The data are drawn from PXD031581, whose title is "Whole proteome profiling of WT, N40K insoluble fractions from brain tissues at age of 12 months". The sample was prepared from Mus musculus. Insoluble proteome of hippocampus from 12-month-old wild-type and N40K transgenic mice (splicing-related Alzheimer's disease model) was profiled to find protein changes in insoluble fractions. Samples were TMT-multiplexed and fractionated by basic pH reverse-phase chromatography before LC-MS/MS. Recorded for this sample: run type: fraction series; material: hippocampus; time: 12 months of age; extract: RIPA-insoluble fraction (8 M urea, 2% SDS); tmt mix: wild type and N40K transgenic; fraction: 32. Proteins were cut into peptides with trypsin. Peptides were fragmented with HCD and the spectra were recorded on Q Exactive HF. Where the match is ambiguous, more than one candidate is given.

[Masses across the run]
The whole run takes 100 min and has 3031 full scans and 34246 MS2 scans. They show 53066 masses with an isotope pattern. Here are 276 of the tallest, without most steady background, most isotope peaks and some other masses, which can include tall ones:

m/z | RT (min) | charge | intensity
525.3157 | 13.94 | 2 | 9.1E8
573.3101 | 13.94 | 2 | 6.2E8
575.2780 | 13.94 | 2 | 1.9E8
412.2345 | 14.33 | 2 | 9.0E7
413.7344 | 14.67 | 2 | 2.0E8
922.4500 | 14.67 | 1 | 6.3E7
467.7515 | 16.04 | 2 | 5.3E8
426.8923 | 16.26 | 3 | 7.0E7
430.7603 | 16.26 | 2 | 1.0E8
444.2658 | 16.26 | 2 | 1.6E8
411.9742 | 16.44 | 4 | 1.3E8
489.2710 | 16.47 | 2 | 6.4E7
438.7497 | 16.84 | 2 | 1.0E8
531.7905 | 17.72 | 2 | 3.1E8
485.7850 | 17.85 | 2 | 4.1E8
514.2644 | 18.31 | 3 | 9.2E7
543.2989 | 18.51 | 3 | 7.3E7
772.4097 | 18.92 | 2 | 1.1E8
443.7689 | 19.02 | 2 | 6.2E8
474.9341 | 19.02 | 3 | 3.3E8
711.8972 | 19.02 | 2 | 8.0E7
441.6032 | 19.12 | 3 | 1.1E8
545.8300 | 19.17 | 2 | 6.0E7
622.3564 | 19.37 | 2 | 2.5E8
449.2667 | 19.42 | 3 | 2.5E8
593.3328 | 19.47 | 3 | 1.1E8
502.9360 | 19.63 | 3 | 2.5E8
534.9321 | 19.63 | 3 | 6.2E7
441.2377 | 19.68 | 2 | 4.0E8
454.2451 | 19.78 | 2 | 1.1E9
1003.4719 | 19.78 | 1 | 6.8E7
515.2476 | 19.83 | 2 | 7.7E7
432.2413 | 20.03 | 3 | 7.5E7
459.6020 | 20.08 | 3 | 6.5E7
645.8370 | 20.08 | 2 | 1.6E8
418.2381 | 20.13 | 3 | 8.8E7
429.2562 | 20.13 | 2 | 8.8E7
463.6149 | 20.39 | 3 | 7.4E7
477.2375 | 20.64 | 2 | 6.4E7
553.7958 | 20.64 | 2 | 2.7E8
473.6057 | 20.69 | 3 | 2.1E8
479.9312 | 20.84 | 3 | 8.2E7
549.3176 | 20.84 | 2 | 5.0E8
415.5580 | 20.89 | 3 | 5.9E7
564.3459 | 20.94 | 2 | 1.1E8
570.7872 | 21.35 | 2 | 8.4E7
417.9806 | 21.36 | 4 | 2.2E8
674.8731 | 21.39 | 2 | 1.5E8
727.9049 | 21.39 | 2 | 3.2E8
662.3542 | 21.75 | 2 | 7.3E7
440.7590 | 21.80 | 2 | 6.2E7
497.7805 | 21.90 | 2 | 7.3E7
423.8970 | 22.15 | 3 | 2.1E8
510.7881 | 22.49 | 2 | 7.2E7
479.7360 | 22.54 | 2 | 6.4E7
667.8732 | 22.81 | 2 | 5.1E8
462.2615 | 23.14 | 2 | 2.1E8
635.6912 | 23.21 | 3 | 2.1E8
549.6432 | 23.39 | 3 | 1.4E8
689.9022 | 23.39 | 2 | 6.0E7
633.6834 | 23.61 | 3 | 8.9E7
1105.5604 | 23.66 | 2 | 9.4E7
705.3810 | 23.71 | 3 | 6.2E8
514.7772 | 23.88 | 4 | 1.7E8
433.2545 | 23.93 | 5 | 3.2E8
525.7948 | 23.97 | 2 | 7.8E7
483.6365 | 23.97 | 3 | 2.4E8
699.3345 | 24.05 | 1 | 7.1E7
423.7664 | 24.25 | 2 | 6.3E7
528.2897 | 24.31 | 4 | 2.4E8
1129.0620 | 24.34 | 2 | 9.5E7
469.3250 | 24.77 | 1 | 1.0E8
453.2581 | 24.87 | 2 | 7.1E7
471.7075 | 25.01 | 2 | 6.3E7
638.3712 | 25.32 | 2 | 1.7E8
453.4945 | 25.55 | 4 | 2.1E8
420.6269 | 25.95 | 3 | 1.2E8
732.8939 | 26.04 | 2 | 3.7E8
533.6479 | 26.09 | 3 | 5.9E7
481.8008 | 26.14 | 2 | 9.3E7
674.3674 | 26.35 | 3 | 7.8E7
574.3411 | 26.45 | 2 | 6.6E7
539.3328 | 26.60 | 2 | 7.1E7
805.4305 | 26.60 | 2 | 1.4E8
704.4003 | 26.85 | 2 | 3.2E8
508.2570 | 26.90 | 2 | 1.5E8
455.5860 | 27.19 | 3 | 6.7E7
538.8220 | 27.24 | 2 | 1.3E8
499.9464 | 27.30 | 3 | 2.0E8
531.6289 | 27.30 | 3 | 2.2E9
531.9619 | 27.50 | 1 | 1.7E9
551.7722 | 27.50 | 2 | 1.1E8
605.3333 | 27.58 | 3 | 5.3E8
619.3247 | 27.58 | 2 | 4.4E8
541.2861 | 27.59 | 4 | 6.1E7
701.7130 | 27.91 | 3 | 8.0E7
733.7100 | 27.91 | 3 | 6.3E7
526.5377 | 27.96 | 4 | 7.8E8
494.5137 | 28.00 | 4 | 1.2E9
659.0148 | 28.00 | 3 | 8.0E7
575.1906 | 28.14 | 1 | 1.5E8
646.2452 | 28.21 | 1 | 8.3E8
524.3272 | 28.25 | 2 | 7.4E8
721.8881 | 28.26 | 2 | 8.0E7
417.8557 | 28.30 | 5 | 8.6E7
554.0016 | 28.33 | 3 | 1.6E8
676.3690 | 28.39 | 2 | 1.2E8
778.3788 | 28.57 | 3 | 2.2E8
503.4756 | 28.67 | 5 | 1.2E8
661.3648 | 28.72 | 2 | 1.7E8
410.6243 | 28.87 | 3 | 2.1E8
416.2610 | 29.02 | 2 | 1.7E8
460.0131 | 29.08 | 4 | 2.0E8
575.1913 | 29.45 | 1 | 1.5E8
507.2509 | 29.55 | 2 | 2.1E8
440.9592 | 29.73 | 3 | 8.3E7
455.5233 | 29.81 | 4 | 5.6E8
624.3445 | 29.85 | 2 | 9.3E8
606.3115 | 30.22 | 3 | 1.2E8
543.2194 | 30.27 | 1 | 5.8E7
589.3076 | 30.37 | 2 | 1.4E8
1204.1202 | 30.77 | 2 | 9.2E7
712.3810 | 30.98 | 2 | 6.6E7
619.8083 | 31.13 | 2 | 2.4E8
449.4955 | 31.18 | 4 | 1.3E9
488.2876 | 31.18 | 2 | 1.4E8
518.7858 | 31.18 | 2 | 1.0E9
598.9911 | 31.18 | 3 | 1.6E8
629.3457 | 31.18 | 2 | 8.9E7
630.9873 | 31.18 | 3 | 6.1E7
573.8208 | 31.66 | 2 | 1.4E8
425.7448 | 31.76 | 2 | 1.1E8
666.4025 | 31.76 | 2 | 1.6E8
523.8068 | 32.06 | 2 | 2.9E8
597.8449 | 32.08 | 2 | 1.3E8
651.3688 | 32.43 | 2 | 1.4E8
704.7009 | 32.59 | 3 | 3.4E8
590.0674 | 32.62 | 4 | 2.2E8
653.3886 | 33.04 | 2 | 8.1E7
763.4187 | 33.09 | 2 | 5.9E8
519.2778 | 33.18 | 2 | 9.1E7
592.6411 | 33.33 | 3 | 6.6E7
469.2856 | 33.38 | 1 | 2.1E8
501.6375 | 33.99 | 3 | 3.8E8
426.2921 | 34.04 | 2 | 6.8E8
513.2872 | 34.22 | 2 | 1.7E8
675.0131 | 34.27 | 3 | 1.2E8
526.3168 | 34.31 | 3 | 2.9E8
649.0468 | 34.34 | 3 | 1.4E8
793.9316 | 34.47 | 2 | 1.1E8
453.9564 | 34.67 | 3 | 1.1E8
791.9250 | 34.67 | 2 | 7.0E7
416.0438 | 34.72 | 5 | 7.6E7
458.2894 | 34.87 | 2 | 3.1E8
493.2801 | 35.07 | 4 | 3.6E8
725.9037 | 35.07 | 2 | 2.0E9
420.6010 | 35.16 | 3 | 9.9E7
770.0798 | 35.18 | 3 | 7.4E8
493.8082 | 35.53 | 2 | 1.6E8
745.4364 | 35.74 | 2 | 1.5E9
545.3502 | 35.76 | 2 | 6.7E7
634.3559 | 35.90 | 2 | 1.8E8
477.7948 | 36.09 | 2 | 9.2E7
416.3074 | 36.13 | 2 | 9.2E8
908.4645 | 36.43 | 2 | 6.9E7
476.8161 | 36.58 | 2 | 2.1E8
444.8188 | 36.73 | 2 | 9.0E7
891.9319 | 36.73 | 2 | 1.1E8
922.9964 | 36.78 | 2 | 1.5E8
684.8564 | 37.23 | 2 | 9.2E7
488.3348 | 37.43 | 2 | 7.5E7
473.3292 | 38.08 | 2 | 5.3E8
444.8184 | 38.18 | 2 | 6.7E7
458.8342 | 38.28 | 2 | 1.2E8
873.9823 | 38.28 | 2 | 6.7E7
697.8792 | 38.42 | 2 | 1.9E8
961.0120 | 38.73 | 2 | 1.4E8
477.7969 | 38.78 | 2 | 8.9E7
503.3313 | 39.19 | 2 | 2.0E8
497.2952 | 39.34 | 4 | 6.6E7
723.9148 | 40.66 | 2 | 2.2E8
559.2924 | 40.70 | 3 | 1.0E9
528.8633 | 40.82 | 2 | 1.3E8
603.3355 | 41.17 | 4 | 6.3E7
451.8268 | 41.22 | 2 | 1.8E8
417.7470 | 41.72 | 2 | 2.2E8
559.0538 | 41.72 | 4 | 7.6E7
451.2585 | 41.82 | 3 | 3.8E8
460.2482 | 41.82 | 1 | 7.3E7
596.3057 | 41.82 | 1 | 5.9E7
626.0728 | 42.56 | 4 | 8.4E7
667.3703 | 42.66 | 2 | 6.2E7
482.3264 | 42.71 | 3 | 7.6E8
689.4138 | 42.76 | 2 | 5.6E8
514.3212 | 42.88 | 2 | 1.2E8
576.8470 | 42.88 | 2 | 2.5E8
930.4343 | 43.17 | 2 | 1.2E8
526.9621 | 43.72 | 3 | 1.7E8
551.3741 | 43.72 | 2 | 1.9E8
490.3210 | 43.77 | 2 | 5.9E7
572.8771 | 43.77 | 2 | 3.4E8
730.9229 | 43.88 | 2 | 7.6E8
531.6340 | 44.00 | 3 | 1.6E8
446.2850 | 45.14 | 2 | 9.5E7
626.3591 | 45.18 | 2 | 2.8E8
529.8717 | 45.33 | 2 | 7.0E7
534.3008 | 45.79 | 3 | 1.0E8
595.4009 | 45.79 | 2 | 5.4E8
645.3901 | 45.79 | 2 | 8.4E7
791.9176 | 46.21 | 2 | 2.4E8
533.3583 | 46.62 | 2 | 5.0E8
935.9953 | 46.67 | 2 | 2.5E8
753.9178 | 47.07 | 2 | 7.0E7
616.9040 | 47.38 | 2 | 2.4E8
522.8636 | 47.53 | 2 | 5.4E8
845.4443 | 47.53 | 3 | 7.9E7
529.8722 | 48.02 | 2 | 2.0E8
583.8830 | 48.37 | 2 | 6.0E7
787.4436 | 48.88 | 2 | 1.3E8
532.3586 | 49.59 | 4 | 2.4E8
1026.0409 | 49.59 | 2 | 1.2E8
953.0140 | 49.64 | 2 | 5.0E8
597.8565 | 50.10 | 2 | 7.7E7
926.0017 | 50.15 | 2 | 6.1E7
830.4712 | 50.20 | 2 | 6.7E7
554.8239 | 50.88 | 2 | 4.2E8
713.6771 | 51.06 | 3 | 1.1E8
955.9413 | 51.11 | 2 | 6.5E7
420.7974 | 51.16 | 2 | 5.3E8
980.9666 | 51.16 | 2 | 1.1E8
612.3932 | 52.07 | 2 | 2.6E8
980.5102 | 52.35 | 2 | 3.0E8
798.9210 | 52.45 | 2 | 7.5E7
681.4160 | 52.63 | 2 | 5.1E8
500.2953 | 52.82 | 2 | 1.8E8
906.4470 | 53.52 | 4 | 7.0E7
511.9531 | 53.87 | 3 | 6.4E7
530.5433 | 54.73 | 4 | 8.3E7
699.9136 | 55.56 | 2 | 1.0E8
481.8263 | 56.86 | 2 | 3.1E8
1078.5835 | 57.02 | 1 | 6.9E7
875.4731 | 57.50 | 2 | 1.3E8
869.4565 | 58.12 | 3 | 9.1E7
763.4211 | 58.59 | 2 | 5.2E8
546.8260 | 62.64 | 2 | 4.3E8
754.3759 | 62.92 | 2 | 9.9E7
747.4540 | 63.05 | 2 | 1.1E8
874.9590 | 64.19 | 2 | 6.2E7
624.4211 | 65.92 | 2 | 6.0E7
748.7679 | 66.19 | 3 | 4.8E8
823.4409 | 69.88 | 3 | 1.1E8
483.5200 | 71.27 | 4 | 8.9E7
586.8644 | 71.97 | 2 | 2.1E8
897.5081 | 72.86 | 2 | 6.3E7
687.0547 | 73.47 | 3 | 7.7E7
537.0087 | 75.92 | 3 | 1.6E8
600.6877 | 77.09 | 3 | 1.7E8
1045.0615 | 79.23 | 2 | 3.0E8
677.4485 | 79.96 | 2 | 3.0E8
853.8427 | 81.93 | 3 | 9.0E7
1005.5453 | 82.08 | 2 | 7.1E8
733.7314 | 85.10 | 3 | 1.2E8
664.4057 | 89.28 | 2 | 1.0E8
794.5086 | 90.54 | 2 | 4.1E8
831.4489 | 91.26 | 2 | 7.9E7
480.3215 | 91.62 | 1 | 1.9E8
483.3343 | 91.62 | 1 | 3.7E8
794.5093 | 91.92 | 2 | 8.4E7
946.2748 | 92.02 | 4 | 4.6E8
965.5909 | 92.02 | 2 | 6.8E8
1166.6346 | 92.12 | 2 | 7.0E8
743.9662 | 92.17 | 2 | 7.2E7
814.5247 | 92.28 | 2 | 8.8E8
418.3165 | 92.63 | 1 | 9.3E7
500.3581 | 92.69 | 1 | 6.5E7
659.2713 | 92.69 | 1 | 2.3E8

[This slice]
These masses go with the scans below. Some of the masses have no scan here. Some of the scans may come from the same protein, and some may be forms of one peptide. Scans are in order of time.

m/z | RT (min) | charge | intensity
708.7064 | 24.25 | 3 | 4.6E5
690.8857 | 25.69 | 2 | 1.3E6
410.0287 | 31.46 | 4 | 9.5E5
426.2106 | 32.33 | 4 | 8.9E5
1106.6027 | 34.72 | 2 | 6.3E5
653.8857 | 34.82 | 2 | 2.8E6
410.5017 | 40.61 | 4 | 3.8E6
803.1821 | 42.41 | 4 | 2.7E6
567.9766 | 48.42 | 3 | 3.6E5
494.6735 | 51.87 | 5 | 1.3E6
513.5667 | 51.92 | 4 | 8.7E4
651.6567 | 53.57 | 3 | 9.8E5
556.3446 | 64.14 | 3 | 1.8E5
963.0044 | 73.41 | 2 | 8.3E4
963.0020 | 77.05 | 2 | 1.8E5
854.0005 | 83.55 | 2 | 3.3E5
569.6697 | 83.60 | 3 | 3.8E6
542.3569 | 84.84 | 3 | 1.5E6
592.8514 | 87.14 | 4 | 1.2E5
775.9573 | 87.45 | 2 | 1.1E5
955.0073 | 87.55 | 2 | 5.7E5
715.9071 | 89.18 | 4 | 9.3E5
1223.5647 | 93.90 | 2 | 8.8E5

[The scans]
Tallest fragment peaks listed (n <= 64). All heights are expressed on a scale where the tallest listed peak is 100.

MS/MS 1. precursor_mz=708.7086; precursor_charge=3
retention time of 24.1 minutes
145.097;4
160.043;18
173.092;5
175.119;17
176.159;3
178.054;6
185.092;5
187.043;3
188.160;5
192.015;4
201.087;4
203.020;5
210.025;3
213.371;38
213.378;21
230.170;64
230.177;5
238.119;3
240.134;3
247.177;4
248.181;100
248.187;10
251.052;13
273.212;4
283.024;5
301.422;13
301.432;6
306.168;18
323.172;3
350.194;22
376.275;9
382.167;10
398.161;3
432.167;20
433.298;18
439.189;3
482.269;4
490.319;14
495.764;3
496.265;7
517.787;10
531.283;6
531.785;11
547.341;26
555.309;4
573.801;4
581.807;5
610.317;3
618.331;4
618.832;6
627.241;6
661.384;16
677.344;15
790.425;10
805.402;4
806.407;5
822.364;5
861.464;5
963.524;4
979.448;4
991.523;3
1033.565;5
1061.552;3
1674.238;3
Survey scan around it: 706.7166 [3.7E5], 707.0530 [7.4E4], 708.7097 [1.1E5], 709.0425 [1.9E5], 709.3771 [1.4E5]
Possible peptides:
1. [+229.1629]-GREYSPAATTAENGGGK[+229.1629], 99%
Peak labels: y1 376.275, y2 433.298, y3 490.319, y4 547.341, y5 661.384, y6 790.425, y7 861.464, b7++ 495.764, b8 1061.552, b8++ 531.283, b9++ 581.807, b3-NH3 555.309, b5-NH3 805.402, a8 1033.565, intact tag 230.170

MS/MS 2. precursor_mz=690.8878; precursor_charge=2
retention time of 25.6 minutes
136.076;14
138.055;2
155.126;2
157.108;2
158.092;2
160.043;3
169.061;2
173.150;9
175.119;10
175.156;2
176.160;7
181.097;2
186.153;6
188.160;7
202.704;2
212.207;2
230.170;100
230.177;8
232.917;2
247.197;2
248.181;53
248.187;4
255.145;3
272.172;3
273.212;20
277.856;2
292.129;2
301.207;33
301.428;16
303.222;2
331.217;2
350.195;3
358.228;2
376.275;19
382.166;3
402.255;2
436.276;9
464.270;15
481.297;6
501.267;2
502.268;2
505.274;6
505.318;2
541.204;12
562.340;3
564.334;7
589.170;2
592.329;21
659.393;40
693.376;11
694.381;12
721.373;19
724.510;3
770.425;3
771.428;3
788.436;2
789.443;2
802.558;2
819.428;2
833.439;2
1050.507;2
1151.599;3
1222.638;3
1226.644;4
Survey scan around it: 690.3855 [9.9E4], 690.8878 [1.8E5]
Possible peptides:
1. [+229.1629]-AYQEPGEK[+229.1629] at M+1, 99%
Peak labels: y1 376.275, y2 505.318, y3 562.340, y4 659.393, y5 788.436, b1 301.207, b2 464.270, b3 592.329, b4 721.373, y5-H2O 770.425, a1 273.212, a2 436.276, a3 564.334, a4 693.376, imm(Y) 136.076, intact tag 230.170, a4 isotope 694.381, y5-H2O isotope 771.428, y5 isotope 789.443

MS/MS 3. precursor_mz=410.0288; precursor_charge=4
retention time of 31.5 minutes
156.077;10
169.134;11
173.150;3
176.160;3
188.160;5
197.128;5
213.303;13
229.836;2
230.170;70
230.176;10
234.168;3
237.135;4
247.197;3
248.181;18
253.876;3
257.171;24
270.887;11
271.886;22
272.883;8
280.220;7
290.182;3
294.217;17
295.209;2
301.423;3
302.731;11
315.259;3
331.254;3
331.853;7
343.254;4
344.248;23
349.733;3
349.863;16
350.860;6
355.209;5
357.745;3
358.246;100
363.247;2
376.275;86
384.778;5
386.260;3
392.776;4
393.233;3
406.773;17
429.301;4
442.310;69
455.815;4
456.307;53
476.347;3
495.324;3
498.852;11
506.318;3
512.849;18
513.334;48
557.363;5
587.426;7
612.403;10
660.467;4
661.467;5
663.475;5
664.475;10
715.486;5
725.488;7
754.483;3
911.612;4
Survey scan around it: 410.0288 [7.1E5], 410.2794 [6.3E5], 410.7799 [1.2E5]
Possible peptides:
1. [+229.1629]-K[+229.1629]QPVLVHK[+229.1629] at M+1, 99%
Peak labels: y1 376.275, y2 513.334, y2++ 257.171, y3 612.403, y4 725.488, y4++ 363.247, b1 587.426, b1++ 294.217, b2 715.486, b2++ 358.246, b3++ 406.773, b4 911.612, b4++ 456.307, b5++ 512.849, y2-H2O 495.324, b2-NH3++ 349.733, int(PV-CO) 169.134, int(PV) 197.128, int(VH) 237.135, intact tag 230.170

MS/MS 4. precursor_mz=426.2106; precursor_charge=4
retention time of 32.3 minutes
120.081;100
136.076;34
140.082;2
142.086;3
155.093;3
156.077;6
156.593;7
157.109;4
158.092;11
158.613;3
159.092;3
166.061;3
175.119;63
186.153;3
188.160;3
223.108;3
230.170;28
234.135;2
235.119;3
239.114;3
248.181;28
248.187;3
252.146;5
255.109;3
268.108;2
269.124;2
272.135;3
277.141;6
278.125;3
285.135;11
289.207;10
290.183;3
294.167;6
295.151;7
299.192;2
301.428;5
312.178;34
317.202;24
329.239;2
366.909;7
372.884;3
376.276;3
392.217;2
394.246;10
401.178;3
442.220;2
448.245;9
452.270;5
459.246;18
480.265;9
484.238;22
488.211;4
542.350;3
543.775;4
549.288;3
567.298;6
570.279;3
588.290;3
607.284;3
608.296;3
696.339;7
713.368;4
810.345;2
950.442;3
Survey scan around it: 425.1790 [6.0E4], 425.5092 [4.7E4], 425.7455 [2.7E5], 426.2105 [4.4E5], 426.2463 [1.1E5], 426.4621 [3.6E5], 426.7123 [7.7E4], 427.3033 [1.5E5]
Possible peptides:
1. [+229.1629]-SYSERDFEFHR, 99%
Peak labels: y1 175.119, y2 312.178, y2++ 156.593, y3 459.246, y4 588.290, b1 317.202, b2 480.265, b3 567.298, b4 696.339, b6++ 484.238, y1-H2O 157.109, y1-NH3 158.092, y2-H2O 294.167, y2-NH3 295.151, y3-NH3 442.220, y4-H2O 570.279, b3-H2O 549.288, b6-NH3 950.442, a1 289.207, a2 452.270, int(RD) 272.135, int(FH) 285.135, int(ERD) 401.178, int(SERD) 488.211, imm(F) 120.081, imm(Y) 136.076, intact tag 230.170

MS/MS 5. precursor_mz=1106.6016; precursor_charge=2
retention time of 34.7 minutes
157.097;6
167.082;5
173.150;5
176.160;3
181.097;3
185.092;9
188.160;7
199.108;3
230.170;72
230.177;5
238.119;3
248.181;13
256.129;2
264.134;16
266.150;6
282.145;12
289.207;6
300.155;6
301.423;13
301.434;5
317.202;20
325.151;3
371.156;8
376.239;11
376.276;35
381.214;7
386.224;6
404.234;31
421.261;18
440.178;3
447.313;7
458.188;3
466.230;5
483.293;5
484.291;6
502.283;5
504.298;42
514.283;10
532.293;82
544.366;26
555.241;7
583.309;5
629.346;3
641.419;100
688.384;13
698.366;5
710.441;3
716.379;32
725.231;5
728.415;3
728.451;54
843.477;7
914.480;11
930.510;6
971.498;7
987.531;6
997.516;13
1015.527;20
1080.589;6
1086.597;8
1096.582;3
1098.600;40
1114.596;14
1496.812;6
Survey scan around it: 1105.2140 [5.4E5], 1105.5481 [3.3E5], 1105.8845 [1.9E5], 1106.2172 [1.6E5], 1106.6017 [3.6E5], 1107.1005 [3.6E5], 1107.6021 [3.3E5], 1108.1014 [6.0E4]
Possible peptides:
1. [+229.1629]-SSQPSPTTVPASDSPPAK[+229.1629], 99%
Peak labels: y1 376.276, y2 447.313, y3 544.366, y4 641.419, y5 728.451, y6 843.477, y7 930.510, y9 1098.600, y13 1496.812, b1 317.202, b2 404.234, b3 532.293, b4 629.346, b5 716.379, b7 914.480, b8 1015.527, b9 1114.596, y5-H2O 710.441, y9-H2O 1080.589, b2-H2O 386.224, b3-H2O 514.283, b5-H2O 698.366, b8-H2O 997.516, b9-H2O 1096.582, a1 289.207, a2 376.239, a3 504.298, a5 688.384, a8 987.531, a9 1086.597, int(PS-CO) 157.097, int(PS-H2O) 167.082, int(PT-H2O) 181.097, int(PS) 185.092, int(PT) 199.108, int(PAS-H2O) 238.119, int(PAS) 256.129, int(PSP-H2O) 264.134, int(PPA) 266.150, int(PSP) 282.145, int(PTT) 300.155, int(PASD) 371.156, int(PASDS) 458.188, int(PASDSP) 555.241, int(PSPTTV) 583.309, intact tag 230.170

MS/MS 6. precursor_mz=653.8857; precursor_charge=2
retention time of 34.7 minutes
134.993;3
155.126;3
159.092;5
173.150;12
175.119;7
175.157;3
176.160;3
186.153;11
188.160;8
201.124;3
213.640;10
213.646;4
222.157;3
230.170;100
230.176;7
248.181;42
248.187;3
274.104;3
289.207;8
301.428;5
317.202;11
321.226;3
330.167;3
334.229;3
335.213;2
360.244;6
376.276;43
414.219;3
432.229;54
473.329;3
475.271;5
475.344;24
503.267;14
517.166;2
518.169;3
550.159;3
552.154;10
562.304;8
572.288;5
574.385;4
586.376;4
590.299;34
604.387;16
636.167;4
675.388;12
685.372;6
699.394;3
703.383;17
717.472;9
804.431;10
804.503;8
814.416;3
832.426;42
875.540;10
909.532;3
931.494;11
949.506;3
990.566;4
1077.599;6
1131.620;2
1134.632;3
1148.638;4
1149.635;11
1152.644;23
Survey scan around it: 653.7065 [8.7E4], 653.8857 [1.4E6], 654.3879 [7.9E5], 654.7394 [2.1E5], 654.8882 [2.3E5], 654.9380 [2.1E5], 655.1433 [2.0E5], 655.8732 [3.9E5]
Possible peptides:
1. [+229.1629]-SDASLEVK[+229.1629], 99%
Peak labels: y1 376.276, y2 475.344, y3 604.387, y4 717.472, y5 804.503, y6 875.540, y7 990.566, b1 317.202, b2 432.229, b3 503.267, b4 590.299, b5 703.383, b6 832.426, b7 931.494, y3-H2O 586.376, b2-H2O 414.219, b4-H2O 572.288, b5-H2O 685.372, b6-H2O 814.416, a1 289.207, a3 475.271, a4 562.304, a5 675.388, a6 804.431, int(SL) 201.124, int(DAS) 274.104, int(SLE) 330.167, intact tag 230.170

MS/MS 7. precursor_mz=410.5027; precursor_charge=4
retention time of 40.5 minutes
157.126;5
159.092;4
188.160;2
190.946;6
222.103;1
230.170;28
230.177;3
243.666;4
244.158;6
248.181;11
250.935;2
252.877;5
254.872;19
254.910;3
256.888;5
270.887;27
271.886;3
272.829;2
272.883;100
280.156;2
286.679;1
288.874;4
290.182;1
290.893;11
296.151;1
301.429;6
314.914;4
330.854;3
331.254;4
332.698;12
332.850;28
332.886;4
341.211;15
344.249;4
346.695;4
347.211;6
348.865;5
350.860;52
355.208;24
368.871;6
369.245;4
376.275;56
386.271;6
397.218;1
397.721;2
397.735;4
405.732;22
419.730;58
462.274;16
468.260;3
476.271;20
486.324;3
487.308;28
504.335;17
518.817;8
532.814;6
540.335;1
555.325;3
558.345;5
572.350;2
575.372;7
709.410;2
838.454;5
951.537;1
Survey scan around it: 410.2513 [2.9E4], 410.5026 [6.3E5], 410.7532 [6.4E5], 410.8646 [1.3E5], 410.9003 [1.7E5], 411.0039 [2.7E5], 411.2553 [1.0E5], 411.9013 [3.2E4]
Possible peptides:
1. [+229.1629]-RWHELLAQK[+229.1629], 99%
Peak labels: y1 376.275, y2 504.335, y3 575.372, b1 386.271, b2 572.350, b2++ 286.679, b3 709.410, b3++ 355.208, b4 838.454, b4++ 419.730, b4+++ 280.156, b5 951.537, b5++ 476.271, b6++ 532.814, y2-H2O 486.324, y2-NH3 487.308, y2-NH3++ 244.158, y3-NH3 558.345, b2-NH3 555.325, b3-NH3++ 346.695, imm(W) 159.092, intact tag 230.170

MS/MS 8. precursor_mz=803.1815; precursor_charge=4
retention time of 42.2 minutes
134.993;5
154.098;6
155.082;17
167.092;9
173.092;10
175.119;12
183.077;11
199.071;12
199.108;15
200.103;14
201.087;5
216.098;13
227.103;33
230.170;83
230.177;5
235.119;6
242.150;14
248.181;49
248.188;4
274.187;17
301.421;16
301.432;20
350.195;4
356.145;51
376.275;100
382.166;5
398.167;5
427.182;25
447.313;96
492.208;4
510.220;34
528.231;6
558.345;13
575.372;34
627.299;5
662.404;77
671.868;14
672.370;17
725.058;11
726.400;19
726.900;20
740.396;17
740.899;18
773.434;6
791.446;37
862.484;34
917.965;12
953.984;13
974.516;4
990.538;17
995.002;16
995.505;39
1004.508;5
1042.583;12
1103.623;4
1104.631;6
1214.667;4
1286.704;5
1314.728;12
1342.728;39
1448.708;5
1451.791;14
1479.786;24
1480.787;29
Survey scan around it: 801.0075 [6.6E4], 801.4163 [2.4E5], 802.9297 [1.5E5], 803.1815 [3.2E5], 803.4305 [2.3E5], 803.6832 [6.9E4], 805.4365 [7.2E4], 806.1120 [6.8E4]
Possible peptides:
1. [+229.1629]-RALSQAGEATAGHPEEATVIQAESQAK[+229.1629] at M+1, 99%
Peak labels: y1 376.275, y2 447.313, y3 575.372, y4 662.404, y5 791.446, y6 862.484, y7 990.538, y8 1103.623, b8 1042.583, b10 1214.667, b12 1342.728, b12++ 671.868, b13 1479.786, b13++ 740.396, b16++ 917.965, y3-NH3 558.345, y5-H2O 773.434, y10-NH3 1286.704, y16-NH3++ 953.984, b18-H2O++ 995.002, a12 1314.728, a13 1451.791, int(AT-H2O) 155.082, int(AT) 173.092, int(EA-H2O) 183.077, int(PE-CO) 199.108, int(QA) 200.103, int(EA) 201.087, int(SQ) 216.098, int(PE) 227.103, int(HP) 235.119, int(IQ) 242.150, int(PEE) 356.145, int(PEEA) 427.182, int(PEEAT) 528.231, int(PEEATV) 627.299, intact tag 230.170, b12++ isotope 672.370, b13++ isotope 740.899, b18-H2O++ isotope 995.505, y8 isotope 1104.631, b13 isotope 1480.787

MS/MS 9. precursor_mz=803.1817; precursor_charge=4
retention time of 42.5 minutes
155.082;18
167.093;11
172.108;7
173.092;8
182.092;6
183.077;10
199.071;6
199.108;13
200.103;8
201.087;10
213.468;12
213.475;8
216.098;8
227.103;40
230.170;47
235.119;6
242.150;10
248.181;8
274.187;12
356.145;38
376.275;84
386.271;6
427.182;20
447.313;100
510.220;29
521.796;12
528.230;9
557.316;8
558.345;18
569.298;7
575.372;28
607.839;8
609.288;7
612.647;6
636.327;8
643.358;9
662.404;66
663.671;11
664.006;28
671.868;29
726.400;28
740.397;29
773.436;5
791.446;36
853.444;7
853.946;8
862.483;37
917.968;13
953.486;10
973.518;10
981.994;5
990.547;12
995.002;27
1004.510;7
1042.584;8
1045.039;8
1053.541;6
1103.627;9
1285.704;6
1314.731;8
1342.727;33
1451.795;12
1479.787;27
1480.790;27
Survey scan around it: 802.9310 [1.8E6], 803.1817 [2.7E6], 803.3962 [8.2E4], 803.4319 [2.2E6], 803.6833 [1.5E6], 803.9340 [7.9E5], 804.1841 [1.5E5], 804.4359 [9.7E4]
Possible peptides:
1. [+229.1629]-RALSQAGEATAGHPEEATVIQAESQAK[+229.1629] at M+1, 99%
Peak labels: y1 376.275, y2 447.313, y3 575.372, y4 662.404, y5 791.446, y6 862.483, y7 990.547, y8 1103.627, b1 386.271, b8 1042.584, b8++ 521.796, b9++ 557.316, b10++ 607.839, b11 1285.704, b11++ 643.358, b12 1342.727, b12++ 671.868, b13 1479.787, b13++ 740.397, b15++ 853.444, b15+++ 569.298, b16++ 917.968, b17++ 953.486, b19++ 1053.541, y3-NH3 558.345, y5-H2O 773.436, y7-NH3 973.518, b18-H2O++ 995.002, b19-NH3++ 1045.039, a12 1314.731, a13 1451.795, int(AT-H2O) 155.082, int(QA-CO) 172.108, int(AT) 173.092, int(EA-H2O) 183.077, int(PE-CO) 199.108, int(QA) 200.103, int(EA) 201.087, int(SQ) 216.098, int(PE) 227.103, int(HP) 235.119, int(IQ) 242.150, int(PEE) 356.145, int(PEEA) 427.182, int(PEEAT) 528.230, intact tag 230.170, b15++ isotope 853.946, b13 isotope 1480.790

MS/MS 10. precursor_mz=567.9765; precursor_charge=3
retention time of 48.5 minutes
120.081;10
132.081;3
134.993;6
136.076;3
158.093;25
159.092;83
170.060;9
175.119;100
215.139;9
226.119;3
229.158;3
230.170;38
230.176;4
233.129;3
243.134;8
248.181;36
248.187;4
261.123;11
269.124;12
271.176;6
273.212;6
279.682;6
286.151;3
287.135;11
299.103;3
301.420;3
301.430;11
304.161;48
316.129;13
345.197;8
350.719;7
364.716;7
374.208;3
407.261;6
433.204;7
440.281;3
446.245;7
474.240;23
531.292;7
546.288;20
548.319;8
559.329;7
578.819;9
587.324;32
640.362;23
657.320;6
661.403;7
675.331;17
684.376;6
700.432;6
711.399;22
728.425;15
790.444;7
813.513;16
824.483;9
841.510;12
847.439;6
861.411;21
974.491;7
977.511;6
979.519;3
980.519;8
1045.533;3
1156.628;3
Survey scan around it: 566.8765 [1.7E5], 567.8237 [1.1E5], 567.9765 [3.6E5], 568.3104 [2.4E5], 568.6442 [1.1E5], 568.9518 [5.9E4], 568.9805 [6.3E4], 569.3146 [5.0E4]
Possible peptides:
1. [+229.1629]-AREAAIWELEER, 99%
Peak labels: y1 175.119, y2 304.161, y3 433.204, y4 546.288, y5 675.331, y6 861.411, y7 974.491, y8 1045.533, b2++ 229.158, b5 728.425, b5++ 364.716, b6 841.510, b8 1156.628, b8++ 578.819, y1-NH3 158.093, y2-H2O 286.151, y2-NH3 287.135, y5-H2O 657.320, b2-NH3 440.281, b4-NH3 640.362, b5-NH3 711.399, b6-NH3 824.483, a1 273.212, a5 700.432, a6 813.513, int(EL-CO) 215.139, int(EL) 243.134, int(WE) 316.129, imm(W) 159.092, intact tag 230.170
Apparently also in the isolation window: [+229.1629]-DEIPYLR (2+, m/z 567.82): b2 474.240, y4 548.319, b3 587.324, y5 661.403, b4 684.376, y6 790.444, b5 847.439

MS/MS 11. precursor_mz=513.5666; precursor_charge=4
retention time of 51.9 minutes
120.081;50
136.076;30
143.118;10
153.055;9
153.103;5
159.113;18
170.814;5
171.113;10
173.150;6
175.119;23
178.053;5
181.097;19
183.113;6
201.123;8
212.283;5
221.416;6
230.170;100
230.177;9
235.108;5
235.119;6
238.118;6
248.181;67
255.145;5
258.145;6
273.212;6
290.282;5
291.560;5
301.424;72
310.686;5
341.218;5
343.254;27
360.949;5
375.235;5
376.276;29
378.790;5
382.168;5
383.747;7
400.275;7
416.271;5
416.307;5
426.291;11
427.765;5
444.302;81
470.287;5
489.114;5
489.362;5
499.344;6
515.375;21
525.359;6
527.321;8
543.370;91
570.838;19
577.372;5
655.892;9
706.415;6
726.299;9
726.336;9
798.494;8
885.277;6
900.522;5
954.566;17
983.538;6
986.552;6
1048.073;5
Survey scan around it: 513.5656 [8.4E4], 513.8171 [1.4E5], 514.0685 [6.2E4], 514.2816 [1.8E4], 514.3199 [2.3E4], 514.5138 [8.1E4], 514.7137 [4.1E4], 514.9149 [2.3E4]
Possible peptides:
1. [+229.1629]-LTVPTGLSVTSPHK[+229.1629]R, 99%
Peak labels: y1 175.119, y4++ 383.747, y6 954.566, y7++ 527.321, y8++ 570.838, y10++ 655.892, y11++ 706.415, b1 343.254, b2 444.302, b3 543.370, b6 798.494, y4-NH3++ 375.235, b2-H2O 426.291, b3-H2O 525.359, a2 416.307, a3 515.375, int(GLS) 258.145, intact tag 230.170

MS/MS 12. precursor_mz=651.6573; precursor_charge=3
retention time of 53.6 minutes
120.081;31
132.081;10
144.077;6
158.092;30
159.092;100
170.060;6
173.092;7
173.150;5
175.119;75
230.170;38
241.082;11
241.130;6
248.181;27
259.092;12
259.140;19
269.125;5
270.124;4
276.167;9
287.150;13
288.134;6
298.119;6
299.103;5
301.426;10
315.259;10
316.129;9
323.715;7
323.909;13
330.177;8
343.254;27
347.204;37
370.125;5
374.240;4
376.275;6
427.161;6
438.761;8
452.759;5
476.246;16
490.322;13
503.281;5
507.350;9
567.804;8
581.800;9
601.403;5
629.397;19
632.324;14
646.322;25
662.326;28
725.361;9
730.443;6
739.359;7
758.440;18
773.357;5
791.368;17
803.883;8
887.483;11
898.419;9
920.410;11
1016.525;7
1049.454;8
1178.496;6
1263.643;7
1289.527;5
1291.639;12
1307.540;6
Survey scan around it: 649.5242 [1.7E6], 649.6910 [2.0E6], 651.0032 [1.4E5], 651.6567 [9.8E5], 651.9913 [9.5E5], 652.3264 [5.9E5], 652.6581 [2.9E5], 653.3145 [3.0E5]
Possible peptides:
1. [+229.1629]-LFREEEEEWEATR, 99%
Peak labels: y1 175.119, y2 276.167, y3 347.204, y4 476.246, y5 662.326, y6 791.368, y7 920.410, y8 1049.454, y9 1178.496, y10 1307.540, b1 343.254, b2 490.322, b3++ 323.715, b5++ 452.759, b7++ 581.800, b8 1291.639, b8++ 646.322, b9++ 739.359, b10++ 803.883, y1-NH3 158.092, y2-NH3 259.140, y3-NH3 330.177, y6-H2O 773.357, y10-H2O 1289.527, b3-NH3 629.397, b4-NH3 758.440, b5-NH3 887.483, b6-NH3 1016.525, a1 315.259, a8 1263.643, int(AT) 173.092, int(EE-H2O) 241.082, int(EE) 259.092, int(EW-CO) 288.134, int(EW-H2O) 298.119, int(EW) 316.129, imm(F) 120.081, imm(W) 159.092, intact tag 230.170

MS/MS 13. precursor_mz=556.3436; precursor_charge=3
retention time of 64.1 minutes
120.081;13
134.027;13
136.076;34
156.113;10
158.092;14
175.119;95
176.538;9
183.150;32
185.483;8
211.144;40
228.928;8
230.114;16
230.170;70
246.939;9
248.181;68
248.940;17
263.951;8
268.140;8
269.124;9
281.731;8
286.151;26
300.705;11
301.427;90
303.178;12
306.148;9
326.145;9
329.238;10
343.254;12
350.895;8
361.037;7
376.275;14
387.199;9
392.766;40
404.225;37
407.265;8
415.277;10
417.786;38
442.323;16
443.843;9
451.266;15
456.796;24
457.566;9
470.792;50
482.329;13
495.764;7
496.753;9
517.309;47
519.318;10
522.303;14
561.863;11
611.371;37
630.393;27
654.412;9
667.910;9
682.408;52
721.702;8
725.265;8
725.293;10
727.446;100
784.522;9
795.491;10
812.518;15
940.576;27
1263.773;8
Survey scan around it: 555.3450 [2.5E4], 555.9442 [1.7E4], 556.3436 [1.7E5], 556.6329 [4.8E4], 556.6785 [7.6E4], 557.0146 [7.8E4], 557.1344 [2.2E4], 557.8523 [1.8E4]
Possible peptides:
1. [+229.1629]-LREALQPLLTQR, 99%
Peak labels: y1 175.119, y2 303.178, y3 404.225, y4 517.309, y5 630.393, y6 727.446, b1 343.254, b5 812.518, b6 940.576, b6++ 470.792, b7++ 519.318, y1-NH3 158.092, y2-NH3 286.151, y3-NH3 387.199, b2-NH3 482.329, b3-NH3 611.371, b4-NH3 682.408, b5-NH3 795.491, a5 784.522, int(PL-CO) 183.150, int(PL) 211.144, int(TQ) 230.114, intact tag 230.170

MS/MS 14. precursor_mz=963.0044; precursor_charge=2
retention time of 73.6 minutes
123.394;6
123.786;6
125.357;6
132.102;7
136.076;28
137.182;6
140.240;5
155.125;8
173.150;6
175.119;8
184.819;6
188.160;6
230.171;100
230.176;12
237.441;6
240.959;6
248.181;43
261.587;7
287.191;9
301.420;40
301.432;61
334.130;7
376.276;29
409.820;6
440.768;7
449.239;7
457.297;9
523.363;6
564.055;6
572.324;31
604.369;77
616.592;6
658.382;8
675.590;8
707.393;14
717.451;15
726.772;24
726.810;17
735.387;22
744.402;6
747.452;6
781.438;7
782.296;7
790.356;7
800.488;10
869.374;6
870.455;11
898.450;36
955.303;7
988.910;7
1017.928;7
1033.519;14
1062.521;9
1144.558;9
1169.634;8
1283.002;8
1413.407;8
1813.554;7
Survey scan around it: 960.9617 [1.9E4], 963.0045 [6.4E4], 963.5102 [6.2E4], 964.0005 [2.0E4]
Possible peptides:
1. [+229.1629]-GPTSYYYM[+15.9949]LPMK[+229.1629], 99%
Peak labels: y1 376.276, y3 604.369, y4 717.451, b1 287.191, b4 572.324, b5 735.387, b6 898.450, y5-CH4SO 800.488, b8-CH4SO 1144.558, a3 457.297, a5 707.393, a6 870.455, imm(Y) 136.076, intact tag 230.171

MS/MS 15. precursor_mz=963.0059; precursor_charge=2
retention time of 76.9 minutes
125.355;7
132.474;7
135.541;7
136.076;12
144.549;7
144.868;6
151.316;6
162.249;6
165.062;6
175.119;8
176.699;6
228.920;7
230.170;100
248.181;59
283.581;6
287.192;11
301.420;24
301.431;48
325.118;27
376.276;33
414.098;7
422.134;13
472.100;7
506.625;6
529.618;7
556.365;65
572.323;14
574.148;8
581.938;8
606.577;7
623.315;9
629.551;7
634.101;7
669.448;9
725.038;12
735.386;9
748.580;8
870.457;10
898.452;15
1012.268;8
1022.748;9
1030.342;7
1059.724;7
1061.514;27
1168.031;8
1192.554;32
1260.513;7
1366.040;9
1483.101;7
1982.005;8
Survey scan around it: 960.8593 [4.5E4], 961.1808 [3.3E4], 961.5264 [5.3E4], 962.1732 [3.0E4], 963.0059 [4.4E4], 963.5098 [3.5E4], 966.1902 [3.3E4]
Same precursor as scan 14, but 3 min later. A modification may sit on another residue here, which would move the fragments between the two sites. The peaks in common include that scan's b1, b4, b5, b6 and y1.
Possible peptides:
1. [+229.1629]-GPTSYYYMLPM[+15.9949]K[+229.1629], 95%
Peak labels: y1 376.276, b1 287.192, b4 572.323, b5 735.386, b6 898.452, b7 1061.514, b8 1192.554, y3-CH4SO 556.365, y4-CH4SO 669.448, a6 870.457, imm(Y) 136.076, intact tag 230.170

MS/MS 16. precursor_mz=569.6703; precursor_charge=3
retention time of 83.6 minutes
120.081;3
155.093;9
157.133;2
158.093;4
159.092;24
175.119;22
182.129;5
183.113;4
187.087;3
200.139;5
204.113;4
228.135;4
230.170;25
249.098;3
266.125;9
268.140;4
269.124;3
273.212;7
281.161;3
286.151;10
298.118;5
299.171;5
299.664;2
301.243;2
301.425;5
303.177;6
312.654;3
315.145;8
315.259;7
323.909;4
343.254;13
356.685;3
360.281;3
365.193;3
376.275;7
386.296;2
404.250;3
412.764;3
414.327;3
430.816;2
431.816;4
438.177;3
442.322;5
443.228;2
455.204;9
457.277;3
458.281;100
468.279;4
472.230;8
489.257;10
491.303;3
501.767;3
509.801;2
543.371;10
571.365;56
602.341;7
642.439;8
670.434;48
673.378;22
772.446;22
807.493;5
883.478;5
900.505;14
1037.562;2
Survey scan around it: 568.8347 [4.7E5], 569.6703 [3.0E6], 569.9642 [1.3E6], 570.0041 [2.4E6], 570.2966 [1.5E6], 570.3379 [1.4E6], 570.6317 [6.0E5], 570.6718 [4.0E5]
Possible peptides:
1. [+229.1629]-LDIVHQVAIWQR, 99%
Peak labels: y1 175.119, y2 303.177, y3 489.257, y4 602.341, y5 673.378, y6 772.446, y7 900.505, y8 1037.562, b1 343.254, b2 458.281, b3 571.365, b4 670.434, b5 807.493, b5++ 404.250, b6++ 468.279, y1-NH3 158.093, y2-NH3 286.151, y3-NH3 472.230, y7-NH3 883.478, a1 315.259, a3 543.371, a4 642.439, int(QV-CO) 200.139, int(QV) 228.135, int(HQ) 266.125, int(QVA) 299.171, int(WQ) 315.145, int(VHQ) 365.193, imm(W) 159.092, intact tag 230.170

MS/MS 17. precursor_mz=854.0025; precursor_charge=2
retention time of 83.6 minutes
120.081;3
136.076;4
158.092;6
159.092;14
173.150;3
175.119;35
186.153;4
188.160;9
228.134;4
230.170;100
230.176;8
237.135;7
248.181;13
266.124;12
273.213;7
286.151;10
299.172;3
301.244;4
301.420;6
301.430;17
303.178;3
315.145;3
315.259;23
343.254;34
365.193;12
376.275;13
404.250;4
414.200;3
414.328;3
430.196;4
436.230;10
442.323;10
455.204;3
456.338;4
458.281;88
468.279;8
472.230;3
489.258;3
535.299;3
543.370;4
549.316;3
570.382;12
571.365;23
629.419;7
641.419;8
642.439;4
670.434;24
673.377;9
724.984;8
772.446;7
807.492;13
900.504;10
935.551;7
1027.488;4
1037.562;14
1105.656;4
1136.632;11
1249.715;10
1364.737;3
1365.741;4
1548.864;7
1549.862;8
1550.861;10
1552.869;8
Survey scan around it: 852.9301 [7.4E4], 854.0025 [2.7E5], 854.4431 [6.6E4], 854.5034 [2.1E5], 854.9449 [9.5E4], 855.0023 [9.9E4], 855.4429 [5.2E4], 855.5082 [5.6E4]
The same neutral mass as scan 16, at another charge and at about the same time. Shared peaks include scan 16's b6++, y1, y2, y3, y5, y6, y7 and y8.
Possible peptides:
1. [+229.1629]-LDIVHQVAIWQR, 99%
Peak labels: y1 175.119, y2 303.178, y3 489.258, y5 673.377, y6 772.446, y7 900.504, y8 1037.562, y9 1136.632, y10 1249.715, y11 1364.737, b1 343.254, b2 458.281, b3 571.365, b4 670.434, b5 807.492, b6 935.551, b6++ 468.279, b8 1105.656, y1-NH3 158.092, y2-NH3 286.151, y3-NH3 472.230, a1 315.259, a3 543.370, a4 642.439, int(QV) 228.134, int(VH) 237.135, int(HQ) 266.124, int(QVA) 299.172, int(WQ) 315.145, int(VHQ) 365.193, int(HQVA) 436.230, imm(W) 159.092, intact tag 230.170, y11 isotope 1365.741

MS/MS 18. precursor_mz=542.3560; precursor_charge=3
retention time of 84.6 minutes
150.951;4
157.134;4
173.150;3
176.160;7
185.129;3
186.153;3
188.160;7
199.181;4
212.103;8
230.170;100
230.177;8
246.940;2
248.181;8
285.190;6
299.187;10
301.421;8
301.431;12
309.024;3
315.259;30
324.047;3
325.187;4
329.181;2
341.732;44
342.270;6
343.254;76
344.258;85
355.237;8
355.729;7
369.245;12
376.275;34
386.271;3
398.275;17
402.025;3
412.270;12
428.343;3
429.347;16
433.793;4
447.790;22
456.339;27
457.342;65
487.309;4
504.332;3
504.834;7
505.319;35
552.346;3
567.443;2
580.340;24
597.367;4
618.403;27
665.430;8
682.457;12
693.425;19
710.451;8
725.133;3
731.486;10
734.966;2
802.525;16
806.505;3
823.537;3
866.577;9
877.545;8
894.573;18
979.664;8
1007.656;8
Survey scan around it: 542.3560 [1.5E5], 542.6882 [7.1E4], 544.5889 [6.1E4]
Possible peptides:
1. [+229.1629]-RPNIIALLEK[+229.1629], 99%
Peak labels: y1 376.275, y2 505.319, y3 618.403, y4 731.486, y5 802.525, b1 386.271, b3 597.367, b3++ 299.187, b4 710.451, b4++ 355.729, b5 823.537, b5++ 412.270, b6 894.573, b6++ 447.790, b7 1007.656, b7++ 504.332, y2-H2O 487.309, b3-NH3 580.340, b4-NH3 693.425, b5-NH3 806.505, b6-NH3 877.545, a4 682.457, a6 866.577, a7 979.664, int(PNI) 325.187, intact tag 230.170

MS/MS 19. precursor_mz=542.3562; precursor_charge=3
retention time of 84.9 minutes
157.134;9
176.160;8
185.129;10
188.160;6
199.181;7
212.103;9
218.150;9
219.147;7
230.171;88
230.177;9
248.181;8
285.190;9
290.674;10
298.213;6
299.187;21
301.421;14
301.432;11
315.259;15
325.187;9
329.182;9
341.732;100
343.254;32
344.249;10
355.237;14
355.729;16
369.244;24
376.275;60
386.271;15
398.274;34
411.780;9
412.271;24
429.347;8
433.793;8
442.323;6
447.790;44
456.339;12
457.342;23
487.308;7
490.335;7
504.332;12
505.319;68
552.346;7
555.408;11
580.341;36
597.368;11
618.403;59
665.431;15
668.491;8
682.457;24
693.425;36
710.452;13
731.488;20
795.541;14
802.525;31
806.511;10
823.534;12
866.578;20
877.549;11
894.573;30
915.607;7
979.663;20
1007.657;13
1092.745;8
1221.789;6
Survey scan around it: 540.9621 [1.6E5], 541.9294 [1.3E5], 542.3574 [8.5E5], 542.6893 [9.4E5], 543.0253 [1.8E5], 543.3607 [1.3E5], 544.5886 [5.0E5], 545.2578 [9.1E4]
Same precursor as scan 18 and at about the same time. The peaks in common include scan 18's b6++, b7, b7++, y1, y2, y3, y4 and y5.
Possible peptides:
1. [+229.1629]-RPNIIALLEK[+229.1629], 99%
Peak labels: y1 376.275, y2 505.319, y3 618.403, y4 731.488, y5 802.525, y6 915.607, b1 386.271, b3 597.368, b3++ 299.187, b4 710.452, b4++ 355.729, b5 823.534, b5++ 412.271, b6 894.573, b6++ 447.790, b7 1007.657, b7++ 504.332, y2-H2O 487.308, y9-H2O 1221.789, b3-NH3 580.341, b3-NH3++ 290.674, b4-NH3 693.425, b5-NH3 806.511, b6-NH3 877.549, a4 682.457, a5 795.541, a6 866.578, a7 979.663, int(IA-CO) 157.134, int(IA) 185.129, int(PN) 212.103, int(IIA) 298.213, int(PNI) 325.187, intact tag 230.171

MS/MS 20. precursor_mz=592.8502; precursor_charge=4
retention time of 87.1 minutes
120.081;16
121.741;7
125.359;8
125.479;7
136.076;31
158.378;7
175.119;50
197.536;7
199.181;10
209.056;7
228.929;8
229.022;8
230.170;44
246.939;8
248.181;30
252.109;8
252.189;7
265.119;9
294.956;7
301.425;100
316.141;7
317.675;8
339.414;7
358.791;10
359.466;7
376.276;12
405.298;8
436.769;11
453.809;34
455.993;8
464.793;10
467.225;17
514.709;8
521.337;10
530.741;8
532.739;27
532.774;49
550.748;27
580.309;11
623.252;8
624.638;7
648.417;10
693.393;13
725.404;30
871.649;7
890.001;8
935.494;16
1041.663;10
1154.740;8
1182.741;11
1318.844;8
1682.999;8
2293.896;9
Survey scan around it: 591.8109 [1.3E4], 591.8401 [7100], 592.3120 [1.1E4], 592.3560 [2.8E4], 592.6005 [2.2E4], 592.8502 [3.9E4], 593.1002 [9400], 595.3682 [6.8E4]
Possible peptides:
1. [+229.1629]-TLRDQLLLLHNQLLYER at M+1, 90%
Peak labels: y1 175.119, y3 467.225, y4 580.309, y5 693.393, y7 935.494, b8 1182.741, b9++ 648.417, a8 1154.740, imm(Y) 136.076, intact tag 230.170

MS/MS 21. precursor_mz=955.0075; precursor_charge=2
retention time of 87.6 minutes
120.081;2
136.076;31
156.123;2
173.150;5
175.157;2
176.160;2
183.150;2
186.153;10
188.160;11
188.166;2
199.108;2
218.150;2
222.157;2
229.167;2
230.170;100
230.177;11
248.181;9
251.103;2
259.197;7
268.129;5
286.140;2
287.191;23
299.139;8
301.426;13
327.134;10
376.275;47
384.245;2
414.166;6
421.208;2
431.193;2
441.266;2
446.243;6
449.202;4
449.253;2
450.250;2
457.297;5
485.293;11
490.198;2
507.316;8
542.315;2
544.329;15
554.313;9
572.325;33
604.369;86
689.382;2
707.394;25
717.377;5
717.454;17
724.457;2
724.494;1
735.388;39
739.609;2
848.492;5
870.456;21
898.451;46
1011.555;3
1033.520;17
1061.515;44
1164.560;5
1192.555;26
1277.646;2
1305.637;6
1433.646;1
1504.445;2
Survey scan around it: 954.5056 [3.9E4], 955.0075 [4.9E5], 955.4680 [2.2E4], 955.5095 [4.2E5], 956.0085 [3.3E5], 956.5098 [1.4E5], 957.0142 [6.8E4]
Compared with scan 14, the neutral mass is about 15.99 Da lighter. Shared peaks include that scan's b1, b4, b5, b6, y1, y3 and y4.
Possible peptides:
1. [+229.1629]-GPTSYYYMLPMK[+229.1629], 99%
Peak labels: y1 376.275, y2 507.316, y3 604.369, y4 717.454, y5 848.492, y6 1011.555, b1 287.191, b2 384.245, b3 485.293, b4 572.325, b5 735.388, b6 898.451, b7 1061.515, b8 1192.555, b9 1305.637, b4-H2O 554.313, b5-H2O 717.377, a1 259.197, a3 457.297, a4 544.329, a5 707.394, a6 870.456, a7 1033.520, a8 1164.560, a9 1277.646, int(PT) 199.108, int(SY) 251.103, int(PTS-H2O) 268.129, int(PTS) 286.140, int(YY-CO) 299.139, int(YY) 327.134, int(SYY) 414.166, int(PTSY) 449.202, int(YYY) 490.198, imm(Y) 136.076, intact tag 230.170

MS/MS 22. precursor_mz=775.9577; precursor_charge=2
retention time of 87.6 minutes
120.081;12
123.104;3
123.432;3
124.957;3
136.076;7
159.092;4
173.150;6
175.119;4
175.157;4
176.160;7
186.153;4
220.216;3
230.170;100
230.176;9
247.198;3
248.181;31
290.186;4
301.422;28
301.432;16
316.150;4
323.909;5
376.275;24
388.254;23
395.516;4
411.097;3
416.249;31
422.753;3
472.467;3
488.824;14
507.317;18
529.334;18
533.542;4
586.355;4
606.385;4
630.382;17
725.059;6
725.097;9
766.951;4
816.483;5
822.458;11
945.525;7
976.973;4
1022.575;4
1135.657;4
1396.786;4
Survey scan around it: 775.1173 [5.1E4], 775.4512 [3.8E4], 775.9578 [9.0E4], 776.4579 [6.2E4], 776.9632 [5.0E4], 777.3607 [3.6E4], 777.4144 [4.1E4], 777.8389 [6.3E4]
Possible peptides:
1. [+229.1629]-WLTVSEVMK[+229.1629], 99%
Peak labels: y1 376.275, y2 507.317, y3 606.385, y5 822.458, y7 1022.575, y8 1135.657, b1 416.249, b2 529.334, b3 630.382, b5 816.483, b6 945.525, a1 388.254, p-H2O++ 766.951, int(VSE) 316.150, imm(W) 159.092, intact tag 230.170

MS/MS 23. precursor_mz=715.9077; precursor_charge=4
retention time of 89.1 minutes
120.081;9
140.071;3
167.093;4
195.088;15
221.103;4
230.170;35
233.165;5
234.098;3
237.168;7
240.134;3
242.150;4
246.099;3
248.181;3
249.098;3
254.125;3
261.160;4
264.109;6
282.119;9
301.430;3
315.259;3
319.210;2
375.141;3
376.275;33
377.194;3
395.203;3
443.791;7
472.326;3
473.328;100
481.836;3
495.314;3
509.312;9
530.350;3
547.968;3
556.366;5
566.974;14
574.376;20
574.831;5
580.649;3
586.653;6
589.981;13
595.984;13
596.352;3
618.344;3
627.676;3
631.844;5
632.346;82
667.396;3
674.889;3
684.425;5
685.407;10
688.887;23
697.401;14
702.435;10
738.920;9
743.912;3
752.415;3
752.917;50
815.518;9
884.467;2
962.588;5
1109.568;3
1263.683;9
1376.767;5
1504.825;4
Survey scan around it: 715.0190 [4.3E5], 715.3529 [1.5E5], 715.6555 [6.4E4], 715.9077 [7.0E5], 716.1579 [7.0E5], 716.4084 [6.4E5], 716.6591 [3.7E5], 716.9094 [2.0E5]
Possible peptides:
1. [+229.1629]-LK[+229.1629]GEMMDLQHGSLFLQTPK[+229.1629], 99%
Peak labels: y1 376.275, y2 473.328, y2++ 237.168, y3 574.376, y4 702.435, y5 815.518, y6 962.588, b4++ 443.791, b5++ 509.312, b6++ 574.831, b7 1263.683, b7++ 632.346, b8 1376.767, b8++ 688.887, b9 1504.825, b9++ 752.917, b10+++ 547.968, b11+++ 566.974, b12+++ 595.984, y3-H2O 556.366, y4-H2O 684.425, y4-NH3 685.407, b9-H2O++ 743.912, b12-H2O++ 884.467, a1 315.259, int(HG-CO) 167.093, int(HG) 195.088, int(LF-CO) 233.165, int(LQ) 242.150, int(LF) 261.160, int(HGS-H2O) 264.109, int(HGS) 282.119, int(HGSL) 395.203, imm(F) 120.081, intact tag 230.170

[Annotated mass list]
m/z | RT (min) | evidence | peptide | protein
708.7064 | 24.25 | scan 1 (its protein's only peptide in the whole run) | [+229.1629]-GREYSPAATTAENGGGK[+229.1629] | Atp1a2 (rests on one peptide)
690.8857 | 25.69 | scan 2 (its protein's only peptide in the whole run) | [+229.1629]-AYQEPGEK[+229.1629] at M+1 | Pnma3 (rests on one peptide)
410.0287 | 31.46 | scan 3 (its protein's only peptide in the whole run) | [+229.1629]-K[+229.1629]QPVLVHK[+229.1629] at M+1 | Znf667 (rests on one peptide)
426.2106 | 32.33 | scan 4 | [+229.1629]-SYSERDFEFHR | Slc4a3
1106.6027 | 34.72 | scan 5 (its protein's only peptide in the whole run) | [+229.1629]-SSQPSPTTVPASDSPPAK[+229.1629] | Map7d1 (rests on one peptide)
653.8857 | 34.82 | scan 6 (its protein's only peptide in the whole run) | [+229.1629]-SDASLEVK[+229.1629] | Map7d2 (rests on one peptide)
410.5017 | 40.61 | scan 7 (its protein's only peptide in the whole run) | [+229.1629]-RWHELLAQK[+229.1629] | Asah1 (rests on one peptide)
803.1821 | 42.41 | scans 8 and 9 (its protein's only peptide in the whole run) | [+229.1629]-RALSQAGEATAGHPEEATVIQAESQAK[+229.1629] at M+1 | Akap5 (rests on one peptide)
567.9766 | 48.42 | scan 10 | [+229.1629]-AREAAIWELEER | Slk
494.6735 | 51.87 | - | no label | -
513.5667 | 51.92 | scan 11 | [+229.1629]-LTVPTGLSVTSPHK[+229.1629]R | Slc4a3
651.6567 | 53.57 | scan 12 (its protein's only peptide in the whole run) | [+229.1629]-LFREEEEEWEATR | Pnma3 (rests on one peptide)
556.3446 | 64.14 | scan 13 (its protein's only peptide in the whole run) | [+229.1629]-LREALQPLLTQR | Dock6 (rests on one peptide)
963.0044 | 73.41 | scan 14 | [+229.1629]-GPTSYYYM[+15.9949]LPMK[+229.1629] | Mrpl4
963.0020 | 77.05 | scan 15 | [+229.1629]-GPTSYYYMLPM[+15.9949]K[+229.1629] | Mrpl4
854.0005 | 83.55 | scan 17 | [+229.1629]-LDIVHQVAIWQR | Mrpl4
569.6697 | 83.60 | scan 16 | [+229.1629]-LDIVHQVAIWQR | Mrpl4
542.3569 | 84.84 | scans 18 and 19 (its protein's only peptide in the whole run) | [+229.1629]-RPNIIALLEK[+229.1629] | Znf667 (rests on one peptide)
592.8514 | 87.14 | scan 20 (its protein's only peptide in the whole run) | [+229.1629]-TLRDQLLLLHNQLLYER at M+1 | Tsc1 (rests on one peptide)
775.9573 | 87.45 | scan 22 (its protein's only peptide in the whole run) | [+229.1629]-WLTVSEVMK[+229.1629] | Rhpn2 (rests on one peptide)
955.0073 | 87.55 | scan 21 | [+229.1629]-GPTSYYYMLPMK[+229.1629] | Mrpl4
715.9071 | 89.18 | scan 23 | [+229.1629]-LK[+229.1629]GEMMDLQHGSLFLQTPK[+229.1629] | Ldhb
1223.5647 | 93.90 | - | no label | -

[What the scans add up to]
- Scans 2 and 12: 2 peptides of Paraneoplastic antigen Ma3 homolog (Pnma3, Q8JZW8). These scans cover residues 256-263 and 329-341 of its 466 residues.
- Scans 3, 18 and 19: 2 peptides of Zinc finger protein 667 (Znf667, Q2TL60). These scans cover residues 59-68 and 292-299 of its 609 residues.
- Scans 4 and 11: 2 peptides of Anion exchange protein 3 (Slc4a3, P16283). These scans cover residues 65-75 and 949-963 of its 1227 residues.
- Scans 14, 15, 16, 17 and 21: 2 peptides of Large ribosomal subunit protein uL4m (Mrpl4, Q9DCU6). These scans cover residues 93-104 and 157-168 of its 294 residues.